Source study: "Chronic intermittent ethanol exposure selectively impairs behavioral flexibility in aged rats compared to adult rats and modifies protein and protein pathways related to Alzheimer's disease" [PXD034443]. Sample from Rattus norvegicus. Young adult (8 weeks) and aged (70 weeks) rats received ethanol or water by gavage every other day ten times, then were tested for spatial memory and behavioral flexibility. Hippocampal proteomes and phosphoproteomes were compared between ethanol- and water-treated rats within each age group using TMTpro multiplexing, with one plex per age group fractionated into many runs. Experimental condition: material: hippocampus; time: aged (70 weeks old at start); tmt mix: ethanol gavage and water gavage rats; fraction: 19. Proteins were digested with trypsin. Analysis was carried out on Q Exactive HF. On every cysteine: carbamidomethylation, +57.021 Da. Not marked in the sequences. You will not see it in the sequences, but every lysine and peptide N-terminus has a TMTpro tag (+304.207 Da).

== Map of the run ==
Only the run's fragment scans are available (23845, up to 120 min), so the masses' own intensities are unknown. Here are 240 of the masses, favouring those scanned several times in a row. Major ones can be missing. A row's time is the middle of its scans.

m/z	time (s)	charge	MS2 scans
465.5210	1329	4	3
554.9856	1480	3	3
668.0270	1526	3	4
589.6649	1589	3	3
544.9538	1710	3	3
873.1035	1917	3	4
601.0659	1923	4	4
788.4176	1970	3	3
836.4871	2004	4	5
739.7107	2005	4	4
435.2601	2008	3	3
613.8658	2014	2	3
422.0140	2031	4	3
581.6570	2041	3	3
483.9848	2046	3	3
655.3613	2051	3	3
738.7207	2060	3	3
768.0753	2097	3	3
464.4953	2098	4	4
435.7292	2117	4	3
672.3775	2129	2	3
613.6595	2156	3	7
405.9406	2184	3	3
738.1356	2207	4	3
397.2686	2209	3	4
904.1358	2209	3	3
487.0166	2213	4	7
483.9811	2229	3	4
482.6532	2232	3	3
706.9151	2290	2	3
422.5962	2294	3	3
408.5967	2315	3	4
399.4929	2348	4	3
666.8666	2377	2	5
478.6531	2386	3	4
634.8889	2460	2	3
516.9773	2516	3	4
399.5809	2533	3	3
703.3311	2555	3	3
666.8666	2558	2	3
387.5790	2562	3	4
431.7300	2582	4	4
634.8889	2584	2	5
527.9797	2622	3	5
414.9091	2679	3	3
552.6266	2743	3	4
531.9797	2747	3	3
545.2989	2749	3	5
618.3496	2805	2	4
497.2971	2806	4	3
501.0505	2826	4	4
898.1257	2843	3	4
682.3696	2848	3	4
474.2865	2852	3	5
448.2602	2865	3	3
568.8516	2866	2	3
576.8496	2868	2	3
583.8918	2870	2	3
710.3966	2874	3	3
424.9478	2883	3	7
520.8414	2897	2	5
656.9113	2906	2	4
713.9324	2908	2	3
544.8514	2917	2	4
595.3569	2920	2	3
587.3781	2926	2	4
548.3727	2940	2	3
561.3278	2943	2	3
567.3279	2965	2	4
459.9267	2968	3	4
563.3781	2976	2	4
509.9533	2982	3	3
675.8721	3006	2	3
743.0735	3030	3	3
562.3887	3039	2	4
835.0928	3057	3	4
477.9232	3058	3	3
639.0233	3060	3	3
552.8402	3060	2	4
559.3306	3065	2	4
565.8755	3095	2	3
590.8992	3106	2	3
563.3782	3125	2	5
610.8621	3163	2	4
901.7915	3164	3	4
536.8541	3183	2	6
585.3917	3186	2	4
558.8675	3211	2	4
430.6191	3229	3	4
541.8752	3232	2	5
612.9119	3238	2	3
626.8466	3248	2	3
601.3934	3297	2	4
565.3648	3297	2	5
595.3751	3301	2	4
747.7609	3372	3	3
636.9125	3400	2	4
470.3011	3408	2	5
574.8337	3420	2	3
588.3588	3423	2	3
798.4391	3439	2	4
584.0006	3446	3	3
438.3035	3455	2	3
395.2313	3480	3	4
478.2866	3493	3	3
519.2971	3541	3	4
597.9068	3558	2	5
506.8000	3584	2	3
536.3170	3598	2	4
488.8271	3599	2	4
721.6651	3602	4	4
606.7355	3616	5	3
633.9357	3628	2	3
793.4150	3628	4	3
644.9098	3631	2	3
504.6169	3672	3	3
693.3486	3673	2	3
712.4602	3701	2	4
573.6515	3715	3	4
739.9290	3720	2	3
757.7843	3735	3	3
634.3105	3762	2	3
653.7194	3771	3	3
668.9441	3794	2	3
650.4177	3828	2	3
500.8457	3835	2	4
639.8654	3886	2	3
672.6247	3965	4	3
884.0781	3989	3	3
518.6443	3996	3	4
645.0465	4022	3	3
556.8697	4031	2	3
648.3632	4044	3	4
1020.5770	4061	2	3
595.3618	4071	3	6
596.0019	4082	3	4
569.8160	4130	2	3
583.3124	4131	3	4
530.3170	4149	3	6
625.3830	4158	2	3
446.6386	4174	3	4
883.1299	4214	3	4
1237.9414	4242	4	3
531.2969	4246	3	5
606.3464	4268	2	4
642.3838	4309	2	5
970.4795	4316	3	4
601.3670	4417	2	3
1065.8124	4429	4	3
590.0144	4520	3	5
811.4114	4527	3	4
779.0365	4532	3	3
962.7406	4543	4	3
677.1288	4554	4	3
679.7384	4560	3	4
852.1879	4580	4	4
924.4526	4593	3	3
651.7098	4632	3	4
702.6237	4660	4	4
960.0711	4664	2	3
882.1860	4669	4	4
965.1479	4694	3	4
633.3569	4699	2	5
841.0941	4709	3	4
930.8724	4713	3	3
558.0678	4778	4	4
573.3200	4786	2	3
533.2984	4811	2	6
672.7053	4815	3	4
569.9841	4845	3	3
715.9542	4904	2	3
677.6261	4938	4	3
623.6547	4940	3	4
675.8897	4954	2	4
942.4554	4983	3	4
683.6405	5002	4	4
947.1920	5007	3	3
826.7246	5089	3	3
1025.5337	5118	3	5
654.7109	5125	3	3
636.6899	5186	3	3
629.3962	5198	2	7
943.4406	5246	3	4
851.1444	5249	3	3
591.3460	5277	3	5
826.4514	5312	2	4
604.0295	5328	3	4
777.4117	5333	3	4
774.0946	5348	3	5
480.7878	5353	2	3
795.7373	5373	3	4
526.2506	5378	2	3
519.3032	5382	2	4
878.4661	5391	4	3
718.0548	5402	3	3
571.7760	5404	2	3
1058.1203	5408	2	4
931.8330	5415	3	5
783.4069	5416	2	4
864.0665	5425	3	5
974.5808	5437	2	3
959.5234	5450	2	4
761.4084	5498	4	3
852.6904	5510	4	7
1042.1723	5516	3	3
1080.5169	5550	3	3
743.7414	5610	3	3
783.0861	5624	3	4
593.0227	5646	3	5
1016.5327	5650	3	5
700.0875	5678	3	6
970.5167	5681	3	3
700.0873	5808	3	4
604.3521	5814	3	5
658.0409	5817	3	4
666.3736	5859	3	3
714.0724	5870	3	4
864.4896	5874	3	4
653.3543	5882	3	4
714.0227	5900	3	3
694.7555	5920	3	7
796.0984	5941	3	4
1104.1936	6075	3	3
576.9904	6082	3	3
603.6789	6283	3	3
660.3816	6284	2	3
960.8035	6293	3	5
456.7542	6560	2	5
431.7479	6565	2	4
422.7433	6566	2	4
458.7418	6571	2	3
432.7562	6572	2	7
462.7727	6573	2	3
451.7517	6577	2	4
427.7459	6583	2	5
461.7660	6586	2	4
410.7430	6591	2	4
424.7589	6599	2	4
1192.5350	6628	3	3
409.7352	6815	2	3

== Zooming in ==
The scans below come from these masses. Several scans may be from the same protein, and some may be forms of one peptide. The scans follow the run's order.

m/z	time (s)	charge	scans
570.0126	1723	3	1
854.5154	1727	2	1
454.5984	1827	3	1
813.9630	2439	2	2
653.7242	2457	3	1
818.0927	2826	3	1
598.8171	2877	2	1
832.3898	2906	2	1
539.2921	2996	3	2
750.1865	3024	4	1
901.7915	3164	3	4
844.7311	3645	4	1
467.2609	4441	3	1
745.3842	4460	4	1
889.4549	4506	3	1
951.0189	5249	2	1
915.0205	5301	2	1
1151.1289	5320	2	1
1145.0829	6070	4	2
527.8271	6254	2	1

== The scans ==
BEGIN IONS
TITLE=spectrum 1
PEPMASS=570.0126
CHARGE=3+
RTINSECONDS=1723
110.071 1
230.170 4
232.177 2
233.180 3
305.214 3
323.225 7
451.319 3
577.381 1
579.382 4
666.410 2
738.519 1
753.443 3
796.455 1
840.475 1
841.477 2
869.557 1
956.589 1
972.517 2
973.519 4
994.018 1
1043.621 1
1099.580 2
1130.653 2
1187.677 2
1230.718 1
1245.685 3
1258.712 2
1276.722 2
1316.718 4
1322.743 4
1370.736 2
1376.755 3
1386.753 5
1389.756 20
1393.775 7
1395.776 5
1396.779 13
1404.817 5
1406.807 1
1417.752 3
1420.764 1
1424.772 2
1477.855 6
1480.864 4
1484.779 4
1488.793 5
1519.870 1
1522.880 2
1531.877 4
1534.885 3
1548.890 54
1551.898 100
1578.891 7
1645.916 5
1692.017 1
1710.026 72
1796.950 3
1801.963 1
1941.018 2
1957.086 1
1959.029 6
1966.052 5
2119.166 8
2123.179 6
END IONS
Ranked matches:
1) KMSSSGAK - 0.90
Protein: 2',3'-cyclic-nucleotide 3'-phosphodiesterase (Cnp, P13233)
Explained peaks: 451.319 [y1], 579.382 [y3], 666.410 [y4], 753.443 [y5], 840.475 [y6], 305.214 [cleaved tag]

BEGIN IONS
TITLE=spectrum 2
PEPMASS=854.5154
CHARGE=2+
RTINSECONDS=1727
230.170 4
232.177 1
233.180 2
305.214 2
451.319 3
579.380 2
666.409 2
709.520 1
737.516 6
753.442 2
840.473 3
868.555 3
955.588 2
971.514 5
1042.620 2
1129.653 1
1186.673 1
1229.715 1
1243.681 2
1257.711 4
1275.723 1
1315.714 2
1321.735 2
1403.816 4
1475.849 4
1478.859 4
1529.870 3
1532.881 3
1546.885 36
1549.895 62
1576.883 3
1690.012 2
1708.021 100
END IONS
Same neutral mass as scan 1, at another charge and at about the same time. Shared peaks include that scan's y1, y3, y4, y5 and y6.
Ranked matches:
1) KMSSSGAK - 0.90
Protein: 2',3'-cyclic-nucleotide 3'-phosphodiesterase (Cnp, P13233)
Explained peaks: 451.319 [y1], 579.380 [y3], 666.409 [y4], 753.442 [y5], 840.473 [y6], 971.514 [y7], 737.516 [b1], 868.555 [b2], 955.588 [b3], 1042.620 [b4], 1129.653 [b5], 1186.673 [b6], 1257.711 [b7], 709.520 [a1], 1229.715 [a7], 1708.021 [parent], 305.214 [cleaved tag]

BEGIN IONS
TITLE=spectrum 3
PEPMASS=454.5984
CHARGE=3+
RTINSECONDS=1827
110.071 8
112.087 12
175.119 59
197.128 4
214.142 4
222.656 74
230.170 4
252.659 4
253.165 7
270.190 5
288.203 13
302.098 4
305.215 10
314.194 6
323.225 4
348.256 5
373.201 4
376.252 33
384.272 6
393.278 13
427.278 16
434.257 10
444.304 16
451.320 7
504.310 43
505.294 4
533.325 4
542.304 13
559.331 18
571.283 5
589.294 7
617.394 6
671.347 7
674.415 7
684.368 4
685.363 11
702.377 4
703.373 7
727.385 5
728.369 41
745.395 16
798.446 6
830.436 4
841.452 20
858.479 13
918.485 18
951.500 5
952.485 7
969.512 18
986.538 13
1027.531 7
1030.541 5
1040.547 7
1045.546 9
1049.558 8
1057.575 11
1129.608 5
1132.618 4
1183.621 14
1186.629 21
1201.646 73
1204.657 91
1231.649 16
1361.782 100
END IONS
Ranked matches:
1) AQLGEDIRR - 0.99
Protein: RCG52996, isoform CRA_a (Tfg, Q6AYR1)
Explained peaks: 175.119 [y1], 444.304 [y3], 222.656 [y3++], 559.331 [y4], 745.395 [y6], 373.201 [y6++], 858.479 [y7], 986.538 [y8], 376.252 [b1], 504.310 [b2], 617.394 [b3], 674.415 [b4], 918.485 [b6], 314.194 [y2-NH3], 427.278 [y3-NH3], 214.142 [y3-NH3++], 542.304 [y4-NH3], 671.347 [y5-NH3], 727.385 [y6-H2O], 728.369 [y6-NH3], 841.452 [y7-NH3], 969.512 [y8-NH3], 348.256 [a1], 1361.782 [parent], 270.190 [int(IR)], 302.098 [int(GED)], 112.087 [imm(R-NH3)], 305.215 [cleaved tag]

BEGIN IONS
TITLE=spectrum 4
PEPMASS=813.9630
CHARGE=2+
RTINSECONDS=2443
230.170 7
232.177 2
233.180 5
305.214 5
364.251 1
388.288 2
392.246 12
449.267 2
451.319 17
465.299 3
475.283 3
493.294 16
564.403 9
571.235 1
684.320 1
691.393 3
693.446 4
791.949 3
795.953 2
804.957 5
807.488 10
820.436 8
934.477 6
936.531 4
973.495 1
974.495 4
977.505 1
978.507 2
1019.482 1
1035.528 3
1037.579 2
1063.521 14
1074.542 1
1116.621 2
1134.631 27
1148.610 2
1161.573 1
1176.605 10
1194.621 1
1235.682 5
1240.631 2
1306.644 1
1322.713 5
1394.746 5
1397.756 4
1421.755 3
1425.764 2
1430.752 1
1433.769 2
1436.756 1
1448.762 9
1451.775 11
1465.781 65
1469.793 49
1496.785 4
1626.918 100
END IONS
Ranked matches:
1) STPTENELK - 0.99
Protein: Trafficking protein particle complex subunit 2-like protein (Trappc2l, B2RYU6)
Explained peaks: 451.319 [y1], 564.403 [y2], 693.446 [y3], 807.488 [y4], 936.531 [y5], 1037.579 [y6], 1134.631 [y7], 1235.682 [y8], 392.246 [b1], 493.294 [b2], 691.393 [b4], 820.436 [b5], 934.477 [b6], 1063.521 [b7], 1176.605 [b8], 1116.621 [y7-H2O], 475.283 [b2-H2O], 364.251 [a1], 465.299 [a2], 1035.528 [a7], 1148.610 [a8], 804.957 [parent-H2O++], 1626.918 [parent], 571.235 [int(PTENE)], 684.320 [int(PTENEL)], 305.214 [cleaved tag]

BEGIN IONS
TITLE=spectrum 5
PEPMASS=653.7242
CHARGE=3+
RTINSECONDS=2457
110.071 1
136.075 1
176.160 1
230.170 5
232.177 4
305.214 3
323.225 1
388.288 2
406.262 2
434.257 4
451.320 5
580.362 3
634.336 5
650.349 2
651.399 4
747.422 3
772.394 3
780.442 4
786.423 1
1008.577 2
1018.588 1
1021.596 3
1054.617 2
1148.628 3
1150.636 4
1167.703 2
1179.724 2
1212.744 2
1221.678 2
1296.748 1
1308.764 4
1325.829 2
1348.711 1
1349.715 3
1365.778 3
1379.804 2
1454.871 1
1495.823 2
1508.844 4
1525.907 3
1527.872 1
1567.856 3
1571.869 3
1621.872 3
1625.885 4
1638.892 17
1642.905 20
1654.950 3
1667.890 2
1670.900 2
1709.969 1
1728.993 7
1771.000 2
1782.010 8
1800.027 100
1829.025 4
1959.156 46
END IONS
Ranked matches:
1) EAELKEAEK - 0.90
Protein: Septin-11 (Septin11, B3GNI6)
Explained peaks: 451.320 [y1], 580.362 [y2], 651.399 [y3], 780.442 [y4], 1212.744 [y5], 1325.829 [y6], 1454.871 [y7], 1525.907 [y8], 434.257 [b1], 634.336 [b3], 747.422 [b4], 1179.724 [b5], 1308.764 [b6], 1379.804 [b7], 1508.844 [b8], 406.262 [a1], 1959.156 [parent], 305.214 [cleaved tag]

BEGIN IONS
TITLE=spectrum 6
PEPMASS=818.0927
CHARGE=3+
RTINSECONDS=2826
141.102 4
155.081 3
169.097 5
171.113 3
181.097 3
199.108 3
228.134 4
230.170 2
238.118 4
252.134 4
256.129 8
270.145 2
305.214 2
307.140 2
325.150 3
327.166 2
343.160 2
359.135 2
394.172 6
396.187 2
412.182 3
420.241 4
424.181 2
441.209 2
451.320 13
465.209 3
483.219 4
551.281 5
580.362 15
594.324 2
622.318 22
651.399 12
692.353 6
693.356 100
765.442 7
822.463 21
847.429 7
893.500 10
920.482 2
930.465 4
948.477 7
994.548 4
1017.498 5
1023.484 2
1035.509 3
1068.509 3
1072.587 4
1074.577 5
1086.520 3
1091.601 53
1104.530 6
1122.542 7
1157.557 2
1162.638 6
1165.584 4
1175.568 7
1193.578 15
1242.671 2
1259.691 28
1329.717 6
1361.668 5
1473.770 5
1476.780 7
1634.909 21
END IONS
Ranked matches:
1) DMAAPGTSSAPAPTAGNAEK - 0.99
Protein: Probable ATP-dependent RNA helicase DDX46 (Ddx46, Q62780)
Explained peaks: 451.320 [y1], 580.362 [y2], 651.399 [y3], 765.442 [y4], 822.463 [y5], 893.500 [y6], 994.548 [y7], 1091.601 [y8], 1162.638 [y9], 1259.691 [y10], 420.241 [b1], 551.281 [b2], 622.318 [b3], 693.356 [b4], 847.429 [b6], 948.477 [b7], 1035.509 [b8], 1122.542 [b9], 1193.578 [b10], 1361.668 [b12], 1074.577 [y8-NH3], 1242.671 [y10-NH3], 930.465 [b7-H2O], 1017.498 [b8-H2O], 1104.530 [b9-H2O], 1175.568 [b10-H2O], 594.324 [a3], 920.482 [a7], 1165.584 [a10], 141.102 [int(AP-CO)], 155.081 [int(PG)], 169.097 [int(AP)], 171.113 [int(PT-CO)], 181.097 [int(PT-H2O)], 199.108 [int(PT)], 238.118 [int(PGT-H2O)], 252.134 [int(APT-H2O)], 256.129 [int(PGT)], 270.145 [int(APT)], 327.166 [int(APGT)], 343.160 [int(PGTS)], 441.209 [int(PTAGN)], 305.214 [cleaved tag]

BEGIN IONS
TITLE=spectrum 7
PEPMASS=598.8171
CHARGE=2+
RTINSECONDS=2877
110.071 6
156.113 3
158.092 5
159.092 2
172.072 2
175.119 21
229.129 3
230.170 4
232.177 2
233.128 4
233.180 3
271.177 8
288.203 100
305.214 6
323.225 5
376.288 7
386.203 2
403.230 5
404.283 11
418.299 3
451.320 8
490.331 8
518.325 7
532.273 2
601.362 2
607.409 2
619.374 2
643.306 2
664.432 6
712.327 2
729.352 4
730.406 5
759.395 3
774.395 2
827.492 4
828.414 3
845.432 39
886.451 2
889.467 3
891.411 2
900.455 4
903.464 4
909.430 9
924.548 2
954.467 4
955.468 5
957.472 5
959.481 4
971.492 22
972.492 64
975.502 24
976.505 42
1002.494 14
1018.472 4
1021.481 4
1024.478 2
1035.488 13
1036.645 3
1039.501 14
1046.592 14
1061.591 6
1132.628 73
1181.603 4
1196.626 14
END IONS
Ranked matches:
1) VNM[+15.9949]EDLR - 0.99
Protein: Septin-11 (Septin11, B3GNI6) (or a close relative)
Explained peaks: 175.119 [y1], 288.203 [y2], 403.230 [y3], 532.273 [y4], 404.283 [b1], 518.325 [b2], 909.430 [b5], 158.092 [y1-NH3], 271.177 [y2-NH3], 386.203 [y3-NH3], 729.352 [y6-CH4SO], 601.362 [b3-CH4SO], 730.406 [b4-CH4SO], 845.432 [b5-CH4SO], 891.411 [b5-H2O], 376.288 [a1], 490.331 [a2], 1196.626 [parent], 305.214 [cleaved tag]

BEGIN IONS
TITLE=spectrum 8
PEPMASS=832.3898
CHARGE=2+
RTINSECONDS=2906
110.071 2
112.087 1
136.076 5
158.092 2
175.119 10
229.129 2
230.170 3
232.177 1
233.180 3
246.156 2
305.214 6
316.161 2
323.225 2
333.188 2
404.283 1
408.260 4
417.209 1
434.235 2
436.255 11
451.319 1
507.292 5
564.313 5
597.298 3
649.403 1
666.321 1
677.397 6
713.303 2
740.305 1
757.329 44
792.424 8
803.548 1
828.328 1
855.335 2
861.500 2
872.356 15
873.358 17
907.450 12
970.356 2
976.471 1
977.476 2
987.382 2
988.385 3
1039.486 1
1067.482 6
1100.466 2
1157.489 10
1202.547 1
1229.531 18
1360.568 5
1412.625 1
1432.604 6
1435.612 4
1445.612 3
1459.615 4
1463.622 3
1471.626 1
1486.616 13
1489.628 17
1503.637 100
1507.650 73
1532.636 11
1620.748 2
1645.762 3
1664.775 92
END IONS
Ranked matches:
1) MAGIDDCYTSAR - 0.99
Protein: Small ribosomal subunit protein uS5 (Rps2, P27952)
Explained peaks: 175.119 [y1], 246.156 [y2], 333.188 [y3], 434.235 [y4], 597.298 [y5], 757.329 [y6], 872.356 [y7], 987.382 [y8], 1100.466 [y9], 1157.489 [y10], 436.255 [b1], 507.292 [b2], 564.313 [b3], 677.397 [b4], 792.424 [b5], 907.450 [b6], 1067.482 [b7], 158.092 [y1-NH3], 229.129 [y2-NH3], 316.161 [y3-NH3], 417.209 [y4-NH3], 740.305 [y6-NH3], 855.335 [y7-NH3], 970.356 [y8-NH3], 408.260 [a1], 649.403 [a4], 1039.486 [a7], 112.087 [imm(R-NH3)], 136.076 [imm(Y)], 305.214 [cleaved tag]

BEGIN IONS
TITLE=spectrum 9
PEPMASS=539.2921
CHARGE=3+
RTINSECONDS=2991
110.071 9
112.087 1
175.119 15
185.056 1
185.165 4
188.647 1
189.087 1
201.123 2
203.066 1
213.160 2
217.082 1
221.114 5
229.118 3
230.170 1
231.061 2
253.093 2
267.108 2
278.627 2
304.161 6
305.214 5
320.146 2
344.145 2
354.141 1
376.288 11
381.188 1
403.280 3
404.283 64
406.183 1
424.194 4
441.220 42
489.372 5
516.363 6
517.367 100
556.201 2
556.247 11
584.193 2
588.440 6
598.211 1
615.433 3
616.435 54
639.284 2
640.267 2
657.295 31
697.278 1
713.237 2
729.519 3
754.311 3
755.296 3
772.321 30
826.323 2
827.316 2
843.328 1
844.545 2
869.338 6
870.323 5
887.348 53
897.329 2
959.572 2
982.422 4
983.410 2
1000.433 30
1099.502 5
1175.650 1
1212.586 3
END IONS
Ranked matches:
1) VLVLDDTN[+0.9840]HER - 0.99
Protein: 2',3'-cyclic-nucleotide 3'-phosphodiesterase (Cnp, P13233)
Explained peaks: 175.119 [y1], 304.161 [y2], 441.220 [y3], 221.114 [y3++], 556.247 [y4], 278.627 [y4++], 657.295 [y5], 772.321 [y6], 887.348 [y7], 1000.433 [y8], 1099.502 [y9], 1212.586 [y10], 404.283 [b1], 517.367 [b2], 616.435 [b3], 729.519 [b4], 844.545 [b5], 959.572 [b6], 1175.650 [b8], 424.194 [y3-NH3], 639.284 [y5-H2O], 640.267 [y5-NH3], 320.146 [y5-H2O++], 754.311 [y6-H2O], 755.296 [y6-NH3], 869.338 [y7-H2O], 870.323 [y7-NH3], 982.422 [y8-H2O], 983.410 [y8-NH3], 376.288 [a1], 489.372 [a2], 588.440 [a3], 185.165 [int(LV-CO)], 189.087 [int(DT-CO)], 201.123 [int(LD-CO)], 203.066 [int(DD-CO)], 213.160 [int(LV)], 217.082 [int(DT)], 229.118 [int(LD)], 231.061 [int(DD)], 253.093 [int(N[+0.9840]H)], 267.108 [int(HE)], 344.145 [int(LDD)], 354.141 [int(TN[+0.9840]H)], 110.071 [imm(H)], 112.087 [imm(R-NH3)], 305.214 [cleaved tag]

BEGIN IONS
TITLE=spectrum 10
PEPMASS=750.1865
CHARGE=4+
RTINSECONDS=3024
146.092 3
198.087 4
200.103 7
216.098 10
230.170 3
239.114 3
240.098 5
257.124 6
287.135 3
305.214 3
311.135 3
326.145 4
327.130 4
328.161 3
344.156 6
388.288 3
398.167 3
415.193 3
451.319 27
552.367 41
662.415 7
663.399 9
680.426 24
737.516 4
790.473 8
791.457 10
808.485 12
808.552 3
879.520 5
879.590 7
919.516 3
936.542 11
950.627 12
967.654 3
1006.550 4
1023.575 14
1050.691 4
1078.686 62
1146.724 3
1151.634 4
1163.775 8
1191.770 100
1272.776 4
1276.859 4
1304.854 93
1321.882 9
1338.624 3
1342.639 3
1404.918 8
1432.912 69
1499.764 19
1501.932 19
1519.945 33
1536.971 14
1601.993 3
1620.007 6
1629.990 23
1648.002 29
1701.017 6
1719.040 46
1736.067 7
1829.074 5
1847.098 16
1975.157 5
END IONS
Ranked matches:
1) KAAAQLLQSQAQQSGAQQTK - 0.99
Protein: Septin-11 (Septin11, B3GNI6)
Explained peaks: 451.319 [y1], 552.367 [y2], 680.426 [y3], 808.485 [y4], 879.520 [y5], 936.542 [y6], 1023.575 [y7], 1151.634 [y8], 737.516 [b1], 808.552 [b2], 879.590 [b3], 950.627 [b4], 1078.686 [b5], 1191.770 [b6], 1304.854 [b7], 1432.912 [b8], 1519.945 [b9], 1648.002 [b10], 1719.040 [b11], 1847.098 [b12], 1975.157 [b13], 662.415 [y3-H2O], 663.399 [y3-NH3], 790.473 [y4-H2O], 791.457 [y4-NH3], 919.516 [y6-NH3], 1006.550 [y7-NH3], 1501.932 [b9-H2O], 1629.990 [b10-H2O], 1701.017 [b11-H2O], 1829.074 [b12-H2O], 1050.691 [a5], 1163.775 [a6], 1276.859 [a7], 1404.918 [a8], 1620.007 [a10], 198.087 [int(QS-H2O)], 200.103 [int(AQ)], 216.098 [int(QS)], 257.124 [int(QQ)], 287.135 [int(SQA)], 326.145 [int(QSQ-H2O)], 328.161 [int(QAQ)], 344.156 [int(QSQ)], 415.193 [int(QSQA)], 305.214 [cleaved tag]

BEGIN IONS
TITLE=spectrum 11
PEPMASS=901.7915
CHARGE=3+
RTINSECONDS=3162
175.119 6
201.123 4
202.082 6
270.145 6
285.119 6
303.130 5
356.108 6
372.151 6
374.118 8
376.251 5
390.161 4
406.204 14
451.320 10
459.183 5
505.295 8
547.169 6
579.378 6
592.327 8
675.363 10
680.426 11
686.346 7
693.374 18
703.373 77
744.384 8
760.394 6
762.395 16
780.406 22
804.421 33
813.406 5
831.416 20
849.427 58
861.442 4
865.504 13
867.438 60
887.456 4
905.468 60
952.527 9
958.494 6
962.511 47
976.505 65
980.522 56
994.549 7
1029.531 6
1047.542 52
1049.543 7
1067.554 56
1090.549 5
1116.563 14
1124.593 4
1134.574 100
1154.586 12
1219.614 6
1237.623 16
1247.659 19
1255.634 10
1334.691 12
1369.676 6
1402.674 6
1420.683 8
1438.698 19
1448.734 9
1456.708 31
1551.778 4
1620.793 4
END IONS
Ranked matches:
1) AESTSSISSTNSLSAATTPTVGSSR - 0.99
Protein: a variant or close relative of SH3-containing GRB2-like protein 3-interacting protein 1 (Sgip1, P0DJJ3)
Explained peaks: 175.119 [y1], 406.204 [y4], 703.373 [y7], 804.421 [y8], 905.468 [y9], 976.505 [y10], 1047.542 [y11], 1134.574 [y12], 1247.659 [y13], 1334.691 [y14], 1448.734 [y15], 376.251 [b1], 505.295 [b2], 592.327 [b3], 693.374 [b4], 780.406 [b5], 867.438 [b6], 980.522 [b7], 1067.554 [b8], 1154.586 [b9], 1255.634 [b10], 1369.676 [b11], 1456.708 [b12], 686.346 [y7-NH3], 887.456 [y9-H2O], 958.494 [y10-H2O], 1029.531 [y11-H2O], 1116.563 [y12-H2O], 675.363 [b4-H2O], 762.395 [b5-H2O], 849.427 [b6-H2O], 962.511 [b7-H2O], 1049.543 [b8-H2O], 1237.623 [b10-H2O], 1438.698 [b12-H2O], 1551.778 [b13-H2O], 952.527 [a7], 201.123 [int(SI)], 202.082 [int(NS)], 285.119 [int(STN-H2O)], 303.130 [int(STN)], 390.161 [int(SSTN)]

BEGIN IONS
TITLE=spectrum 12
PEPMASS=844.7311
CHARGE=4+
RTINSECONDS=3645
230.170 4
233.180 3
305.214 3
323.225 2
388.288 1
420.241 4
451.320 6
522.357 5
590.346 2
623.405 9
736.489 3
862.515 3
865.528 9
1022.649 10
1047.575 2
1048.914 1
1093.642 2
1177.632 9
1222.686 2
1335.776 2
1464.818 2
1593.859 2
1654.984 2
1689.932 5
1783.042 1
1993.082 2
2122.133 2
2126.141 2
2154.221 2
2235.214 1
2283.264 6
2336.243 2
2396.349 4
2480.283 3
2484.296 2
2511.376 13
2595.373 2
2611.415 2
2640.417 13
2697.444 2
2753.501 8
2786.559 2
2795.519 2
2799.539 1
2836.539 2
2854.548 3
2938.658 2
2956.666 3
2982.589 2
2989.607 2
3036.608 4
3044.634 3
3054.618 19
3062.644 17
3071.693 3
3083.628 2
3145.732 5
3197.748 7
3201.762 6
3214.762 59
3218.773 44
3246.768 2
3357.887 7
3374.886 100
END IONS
Ranked matches:
1) DVAKPSEEEQKELDEITAK - 0.99
Protein: Pre-mRNA-processing factor 17 (Cdc40, B2RYC1)
Explained peaks: 451.320 [y1], 522.357 [y2], 623.405 [y3], 736.489 [y4], 865.528 [y5], 1093.642 [y7], 1222.686 [y8], 1654.984 [y9], 1783.042 [y10], 1177.632 [y15++], 2786.559 [y16], 2956.666 [y18], 420.241 [b1], 590.346 [b3], 1022.649 [b4], 1335.776 [b7], 1464.818 [b8], 1593.859 [b9], 2154.221 [b11], 2283.264 [b12], 2396.349 [b13], 2511.376 [b14], 2640.417 [b15], 2753.501 [b16], 2854.548 [b17], 2336.243 [y15-H2O], 2938.658 [y18-H2O], 2836.539 [b17-H2O], 305.214 [cleaved tag]

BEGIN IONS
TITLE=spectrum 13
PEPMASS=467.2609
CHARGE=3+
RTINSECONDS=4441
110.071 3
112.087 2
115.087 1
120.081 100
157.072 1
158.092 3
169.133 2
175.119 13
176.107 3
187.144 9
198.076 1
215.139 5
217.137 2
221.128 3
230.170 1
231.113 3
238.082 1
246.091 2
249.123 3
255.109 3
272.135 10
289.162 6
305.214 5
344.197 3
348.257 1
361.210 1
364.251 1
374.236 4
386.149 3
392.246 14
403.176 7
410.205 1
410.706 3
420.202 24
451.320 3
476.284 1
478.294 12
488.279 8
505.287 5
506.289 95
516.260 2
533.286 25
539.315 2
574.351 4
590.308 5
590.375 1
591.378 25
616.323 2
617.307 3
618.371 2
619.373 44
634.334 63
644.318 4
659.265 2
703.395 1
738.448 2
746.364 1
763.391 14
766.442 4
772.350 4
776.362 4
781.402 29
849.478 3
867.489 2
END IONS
Ranked matches:
1) SNIFTLMNR - 0.99
Protein: ArfGAP with GTPase domain, ankyrin repeat and PH domain 3 (Agap3, A0ABK0LL23)
Explained peaks: 175.119 [y1], 289.162 [y2], 420.202 [y3], 533.286 [y4], 634.334 [y5], 781.402 [y6], 392.246 [b1], 506.289 [b2], 619.373 [b3], 766.442 [b4], 867.489 [b5], 158.092 [y1-NH3], 272.135 [y2-NH3], 403.176 [y3-NH3], 516.260 [y4-NH3], 616.323 [y5-H2O], 617.307 [y5-NH3], 763.391 [y6-H2O], 488.279 [b2-H2O], 849.478 [b5-H2O], 364.251 [a1], 478.294 [a2], 591.378 [a3], 738.448 [a4], 187.144 [int(TL-CO)], 215.139 [int(TL)], 221.128 [int(FT-CO)], 231.113 [int(FT-H2O)], 246.091 [int(MN)], 249.123 [int(FT)], 112.087 [imm(R-NH3)], 120.081 [imm(F)], 305.214 [cleaved tag]

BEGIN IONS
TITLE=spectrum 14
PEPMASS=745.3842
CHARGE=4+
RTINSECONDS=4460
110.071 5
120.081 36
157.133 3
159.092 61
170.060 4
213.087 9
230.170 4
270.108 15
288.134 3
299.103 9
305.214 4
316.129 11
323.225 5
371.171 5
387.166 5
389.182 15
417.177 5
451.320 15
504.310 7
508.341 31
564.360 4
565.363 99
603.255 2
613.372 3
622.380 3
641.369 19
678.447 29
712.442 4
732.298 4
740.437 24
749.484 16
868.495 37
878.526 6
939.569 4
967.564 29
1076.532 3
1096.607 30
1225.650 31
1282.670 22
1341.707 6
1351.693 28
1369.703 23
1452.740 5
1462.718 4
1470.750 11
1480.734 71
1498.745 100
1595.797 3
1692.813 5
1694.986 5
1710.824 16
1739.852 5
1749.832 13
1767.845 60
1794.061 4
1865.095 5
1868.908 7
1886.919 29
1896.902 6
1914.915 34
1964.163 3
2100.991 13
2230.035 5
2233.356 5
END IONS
Ranked matches:
1) AQHVQVEEGSEPDGFWEALGGK - 0.99
Protein: Gelsolin (Gsn, Q68FP1)
Explained peaks: 451.320 [y1], 508.341 [y2], 565.363 [y3], 678.447 [y4], 749.484 [y5], 878.526 [y6], 504.310 [b2], 641.369 [b3], 740.437 [b4], 868.495 [b5], 967.564 [b6], 1096.607 [b7], 1225.650 [b8], 1282.670 [b9], 1369.703 [b10], 1498.745 [b11], 1595.797 [b12], 1710.824 [b13], 1767.845 [b14], 1914.915 [b15], 2100.991 [b16], 2230.035 [b17], 1351.693 [b10-H2O], 1480.734 [b11-H2O], 1692.813 [b13-H2O], 1749.832 [b14-H2O], 1896.902 [b15-H2O], 613.372 [a3], 712.442 [a4], 939.569 [a6], 1341.707 [a10], 1470.750 [a11], 1739.852 [a14], 1886.919 [a15], 213.087 [int(PD)], 270.108 [int(PDG)], 288.134 [int(WE-CO)], 316.129 [int(WE)], 387.166 [int(WEA)], 417.177 [int(PDGF)], 603.255 [int(PDGFW)], 732.298 [int(PDGFWE)], 110.071 [imm(H)], 120.081 [imm(F)], 159.092 [imm(W)], 305.214 [cleaved tag]

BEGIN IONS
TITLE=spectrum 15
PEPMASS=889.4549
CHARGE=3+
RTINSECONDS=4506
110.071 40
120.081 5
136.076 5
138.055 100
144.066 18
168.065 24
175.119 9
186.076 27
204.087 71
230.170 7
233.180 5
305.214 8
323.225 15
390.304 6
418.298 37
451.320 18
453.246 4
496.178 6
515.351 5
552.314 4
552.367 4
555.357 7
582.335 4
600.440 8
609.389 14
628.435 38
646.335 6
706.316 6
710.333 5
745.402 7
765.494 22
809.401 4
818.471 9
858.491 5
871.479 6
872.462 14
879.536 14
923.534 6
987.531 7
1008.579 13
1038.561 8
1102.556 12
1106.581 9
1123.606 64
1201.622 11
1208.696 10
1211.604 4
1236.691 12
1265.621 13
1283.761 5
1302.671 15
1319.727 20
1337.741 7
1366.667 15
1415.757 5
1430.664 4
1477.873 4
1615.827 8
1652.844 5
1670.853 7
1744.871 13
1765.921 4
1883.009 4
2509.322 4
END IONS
Ranked matches:
1) IPIHNEDITYDELVLM[+15.9949]M[+15.9949]QR - 0.99
Protein: RCG52996, isoform CRA_a (Tfg, Q6AYR1)
Explained peaks: 175.119 [y1], 710.333 [y5], 809.401 [y6], 1430.664 [y11], 418.298 [b1], 515.351 [b2], 628.435 [b3], 765.494 [b4], 879.536 [b5], 1008.579 [b6], 1123.606 [b7], 1236.691 [b8], 1337.741 [b9], 1615.827 [b11], 1744.871 [b12], 646.335 [y5-CH4SO], 745.402 [y6-CH4SO], 858.491 [y7-CH4SO], 987.531 [y8-CH4SO], 1102.556 [y9-CH4SO], 1265.621 [y10-CH4SO], 1366.667 [y11-CH4SO], 1106.581 [b7-NH3], 1319.727 [b9-H2O], 390.304 [a1], 600.440 [a3], 1208.696 [a8], 496.178 [int(HNED)], 706.316 [int(PIHNED)], 110.071 [imm(H)], 136.076 [imm(Y)], 305.214 [cleaved tag]

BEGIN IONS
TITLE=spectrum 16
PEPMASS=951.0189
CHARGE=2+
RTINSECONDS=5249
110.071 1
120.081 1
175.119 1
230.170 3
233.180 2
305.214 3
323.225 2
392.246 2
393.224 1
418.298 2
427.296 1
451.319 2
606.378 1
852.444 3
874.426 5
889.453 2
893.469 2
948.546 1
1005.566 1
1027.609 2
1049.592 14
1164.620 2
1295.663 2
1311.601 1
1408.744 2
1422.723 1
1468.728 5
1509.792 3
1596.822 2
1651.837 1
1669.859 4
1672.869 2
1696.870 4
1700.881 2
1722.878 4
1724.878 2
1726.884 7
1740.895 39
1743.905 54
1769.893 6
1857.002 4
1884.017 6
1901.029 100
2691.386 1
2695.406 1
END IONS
Ranked matches:
1) STLMDTLFNTK plus a sodium ion in place of a proton (+21.982 Da), site not determined - 0.40
Protein: Septin-11 (Septin11, B3GNI6), if the peptide is right
Explained peaks: 451.319 [y1], 1027.609 [y6], 1164.620 [y7], 1295.663 [y8], 1408.744 [y9], 1509.792 [y10], 392.246 [b1], 606.378 [b3], 874.426 [b5], 1901.029 [parent], 120.081 [imm(F)], 305.214 [cleaved tag]

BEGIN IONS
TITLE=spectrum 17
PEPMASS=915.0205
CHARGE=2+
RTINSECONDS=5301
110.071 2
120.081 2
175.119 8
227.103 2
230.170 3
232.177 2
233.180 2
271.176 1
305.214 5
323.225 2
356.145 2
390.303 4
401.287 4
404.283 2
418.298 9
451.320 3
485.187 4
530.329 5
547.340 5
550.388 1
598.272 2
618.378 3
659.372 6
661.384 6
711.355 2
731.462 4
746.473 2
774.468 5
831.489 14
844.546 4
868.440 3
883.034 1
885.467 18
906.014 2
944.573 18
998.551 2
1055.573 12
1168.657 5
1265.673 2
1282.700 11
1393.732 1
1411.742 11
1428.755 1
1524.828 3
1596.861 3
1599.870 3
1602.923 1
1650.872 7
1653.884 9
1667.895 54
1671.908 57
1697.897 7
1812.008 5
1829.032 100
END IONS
Ranked matches:
1) LENLGIPEEELLR - 0.99
Protein: Protein Dr1 (Dr1, Q5XI68)
Explained peaks: 175.119 [y1], 401.287 [y3], 530.329 [y4], 659.372 [y5], 885.467 [y7], 998.551 [y8], 1055.573 [y9], 1168.657 [y10], 1282.700 [y11], 1411.742 [y12], 418.298 [b1], 547.340 [b2], 661.384 [b3], 774.468 [b4], 831.489 [b5], 944.573 [b6], 1428.755 [b10], 271.176 [y2-NH3], 868.440 [y7-NH3], 1265.673 [y11-NH3], 1393.732 [y12-H2O], 390.303 [a1], 746.473 [a4], 906.014 [parent-H2O++], 1829.032 [parent], 356.145 [int(PEE)], 485.187 [int(PEEE)], 598.272 [int(PEEEL)], 711.355 [int(PEEELL)], 305.214 [cleaved tag]

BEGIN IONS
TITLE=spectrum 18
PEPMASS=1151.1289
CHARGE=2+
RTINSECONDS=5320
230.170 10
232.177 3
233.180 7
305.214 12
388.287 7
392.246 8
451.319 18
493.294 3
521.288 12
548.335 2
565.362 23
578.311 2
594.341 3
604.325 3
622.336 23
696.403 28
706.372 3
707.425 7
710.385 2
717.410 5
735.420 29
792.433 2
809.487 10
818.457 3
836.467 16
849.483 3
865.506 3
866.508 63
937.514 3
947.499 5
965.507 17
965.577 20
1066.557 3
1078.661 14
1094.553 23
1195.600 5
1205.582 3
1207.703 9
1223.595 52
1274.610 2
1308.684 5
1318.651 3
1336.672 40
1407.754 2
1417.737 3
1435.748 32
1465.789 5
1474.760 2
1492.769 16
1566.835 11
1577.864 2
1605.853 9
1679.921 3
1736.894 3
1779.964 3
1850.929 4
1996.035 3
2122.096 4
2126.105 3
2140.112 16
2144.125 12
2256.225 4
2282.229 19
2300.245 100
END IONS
Ranked matches:
1) SETITEEELVGLMNK - 0.99
Protein: Carbonyl reductase [NADPH] 1 (Cbr1, P47727)
Explained peaks: 451.319 [y1], 565.362 [y2], 696.403 [y3], 809.487 [y4], 866.508 [y5], 965.577 [y6], 1078.661 [y7], 1207.703 [y8], 1465.789 [y10], 1566.835 [y11], 1679.921 [y12], 392.246 [b1], 521.288 [b2], 622.336 [b3], 735.420 [b4], 836.467 [b5], 965.507 [b6], 1094.553 [b7], 1223.595 [b8], 1336.672 [b9], 1435.748 [b10], 1492.769 [b11], 1605.853 [b12], 1736.894 [b13], 1850.929 [b14], 548.335 [y2-NH3], 849.483 [y5-NH3], 604.325 [b3-H2O], 717.410 [b4-H2O], 818.457 [b5-H2O], 947.499 [b6-H2O], 1205.582 [b8-H2O], 1417.737 [b10-H2O], 1474.760 [b11-H2O], 493.294 [a2], 594.341 [a3], 707.425 [a4], 937.514 [a6], 1066.557 [a7], 1195.600 [a8], 1308.684 [a9], 1407.754 [a10], 1577.864 [a12], 305.214 [cleaved tag]

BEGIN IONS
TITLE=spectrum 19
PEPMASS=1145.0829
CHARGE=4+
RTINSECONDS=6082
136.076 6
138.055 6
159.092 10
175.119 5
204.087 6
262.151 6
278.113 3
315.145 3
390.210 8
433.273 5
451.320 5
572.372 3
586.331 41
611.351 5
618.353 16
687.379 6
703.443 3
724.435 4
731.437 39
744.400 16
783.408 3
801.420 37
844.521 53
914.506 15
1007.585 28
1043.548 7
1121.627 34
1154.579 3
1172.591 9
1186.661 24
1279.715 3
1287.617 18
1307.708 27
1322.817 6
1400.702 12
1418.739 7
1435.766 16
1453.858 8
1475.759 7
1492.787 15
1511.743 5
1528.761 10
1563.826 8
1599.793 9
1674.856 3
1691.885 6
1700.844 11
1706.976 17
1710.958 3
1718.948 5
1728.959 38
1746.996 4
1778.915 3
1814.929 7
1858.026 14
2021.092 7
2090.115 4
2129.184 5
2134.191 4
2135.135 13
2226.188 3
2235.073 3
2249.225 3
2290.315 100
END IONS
Ranked matches:
1) QGQIIYNWQGAQSTQDEVAASAILTAQLDEELGGTPVQSR - 0.99
Protein: Gelsolin (Gsn, Q68FP1)
Explained peaks: 175.119 [y1], 262.151 [y2], 390.210 [y3], 586.331 [y5], 687.379 [y6], 744.400 [y7], 801.420 [y8], 914.506 [y9], 1043.548 [y10], 1172.591 [y11], 1287.617 [y12], 1400.702 [y13], 1528.761 [y14], 1599.793 [y15], 1700.844 [y16], 433.273 [b1], 618.353 [b3], 731.437 [b4], 844.521 [b5], 1007.585 [b6], 1121.627 [b7], 1307.708 [b8], 1435.766 [b9], 1492.787 [b10], 1563.826 [b11], 1691.885 [b12], 1778.915 [b13], 783.408 [y8-H2O], 1154.579 [y11-H2O], 1511.743 [y14-NH3], 1418.739 [b9-NH3], 1475.759 [b10-NH3], 1674.856 [b12-NH3], 2235.073 [b17-NH3], 703.443 [a4], 1279.715 [a8], 278.113 [int(YN)], 315.145 [int(WQ)], 136.076 [imm(Y)], 159.092 [imm(W)]

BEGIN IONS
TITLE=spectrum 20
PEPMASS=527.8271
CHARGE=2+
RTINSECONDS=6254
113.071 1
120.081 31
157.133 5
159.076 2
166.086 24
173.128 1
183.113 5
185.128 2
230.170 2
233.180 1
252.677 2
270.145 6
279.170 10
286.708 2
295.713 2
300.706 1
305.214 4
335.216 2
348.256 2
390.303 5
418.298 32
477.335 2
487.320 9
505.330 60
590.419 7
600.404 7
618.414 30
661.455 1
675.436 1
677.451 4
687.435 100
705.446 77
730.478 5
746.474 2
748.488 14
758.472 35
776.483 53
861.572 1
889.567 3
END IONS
Ranked matches:
1) LSISALF - 0.90
2) ISLSALF - 0.05
Protein: 2',3'-cyclic-nucleotide 3'-phosphodiesterase (Cnp, P13233)
Explained peaks for the leading candidate: 166.086 [y1], 279.170 [y2], 418.298 [b1], 505.330 [b2], 618.414 [b3], 705.446 [b4], 776.483 [b5], 889.567 [b6], 487.320 [b2-H2O], 600.404 [b3-H2O], 687.435 [b4-H2O], 758.472 [b5-H2O], 390.303 [a1], 477.335 [a2], 590.419 [a3], 677.451 [a4], 748.488 [a5], 861.572 [a6], 157.133 [int(AL-CO)], 159.076 [int(SA)], 185.128 [int(AL)], 120.081 [imm(F)], 305.214 [cleaved tag]

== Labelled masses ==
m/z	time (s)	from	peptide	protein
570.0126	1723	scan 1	KMSSSGAK	Cnp
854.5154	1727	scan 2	KMSSSGAK	Cnp
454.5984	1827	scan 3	AQLGEDIRR	Tfg
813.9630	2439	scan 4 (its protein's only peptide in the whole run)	STPTENELK	Trappc2l (rests on one peptide)
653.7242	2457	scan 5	EAELKEAEK	Septin11
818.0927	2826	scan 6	DMAAPGTSSAPAPTAGNAEK	Ddx46
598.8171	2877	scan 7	VNM[+15.9949]EDLR	Septin11 (or a close relative)
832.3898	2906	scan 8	MAGIDDCYTSAR	Rps2
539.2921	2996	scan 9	VLVLDDTN[+0.9840]HER	Cnp
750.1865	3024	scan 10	KAAAQLLQSQAQQSGAQQTK	Septin11
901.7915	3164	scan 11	AESTSSISSTNSLSAATTPTVGSSR	a variant or close relative of Sgip1
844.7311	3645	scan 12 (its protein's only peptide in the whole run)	DVAKPSEEEQKELDEITAK	Cdc40 (rests on one peptide)
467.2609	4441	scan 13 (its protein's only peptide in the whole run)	SNIFTLMNR	Agap3 (rests on one peptide)
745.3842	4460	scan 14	AQHVQVEEGSEPDGFWEALGGK	Gsn
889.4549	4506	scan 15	IPIHNEDITYDELVLM[+15.9949]M[+15.9949]QR	Tfg
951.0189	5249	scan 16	STLMDTLFNTK plus a sodium ion in place of a proton (+21.982 Da), site not determined (only a guess)	Septin11, if the peptide is right
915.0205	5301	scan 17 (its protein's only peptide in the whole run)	LENLGIPEEELLR	Dr1 (rests on one peptide)
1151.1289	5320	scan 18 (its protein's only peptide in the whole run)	SETITEEELVGLMNK	Cbr1 (rests on one peptide)
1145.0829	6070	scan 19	QGQIIYNWQGAQSTQDEVAASAILTAQLDEELGGTPVQSR	Gsn
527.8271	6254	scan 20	LSISALF	Cnp

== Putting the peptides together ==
- Scans 1, 2, 9 and 20: 3 peptides of 2',3'-cyclic-nucleotide 3'-phosphodiesterase (Cnp, P13233). These scans cover residues 20-27, 117-127 and 283-289 of its 420 residues.
- Scans 3 and 15: 2 peptides of RCG52996, isoform CRA_a (Tfg, Q6AYR1). These scans cover residues 15-42 of its 398 residues.
- Scans 5, 7 and 10: 3 peptides of Septin-11 (Septin11, B3GNI6). These scans cover residues 280-286, 353-361 and 399-418 of its 431 residues. 1 of the peptides could also come from a close relative. Scan 16 may belong here too.
- Scans 14 and 19: 2 peptides of Gelsolin (Gsn, Q68FP1). These scans cover residues 484-523 and 625-646 of its 780 residues.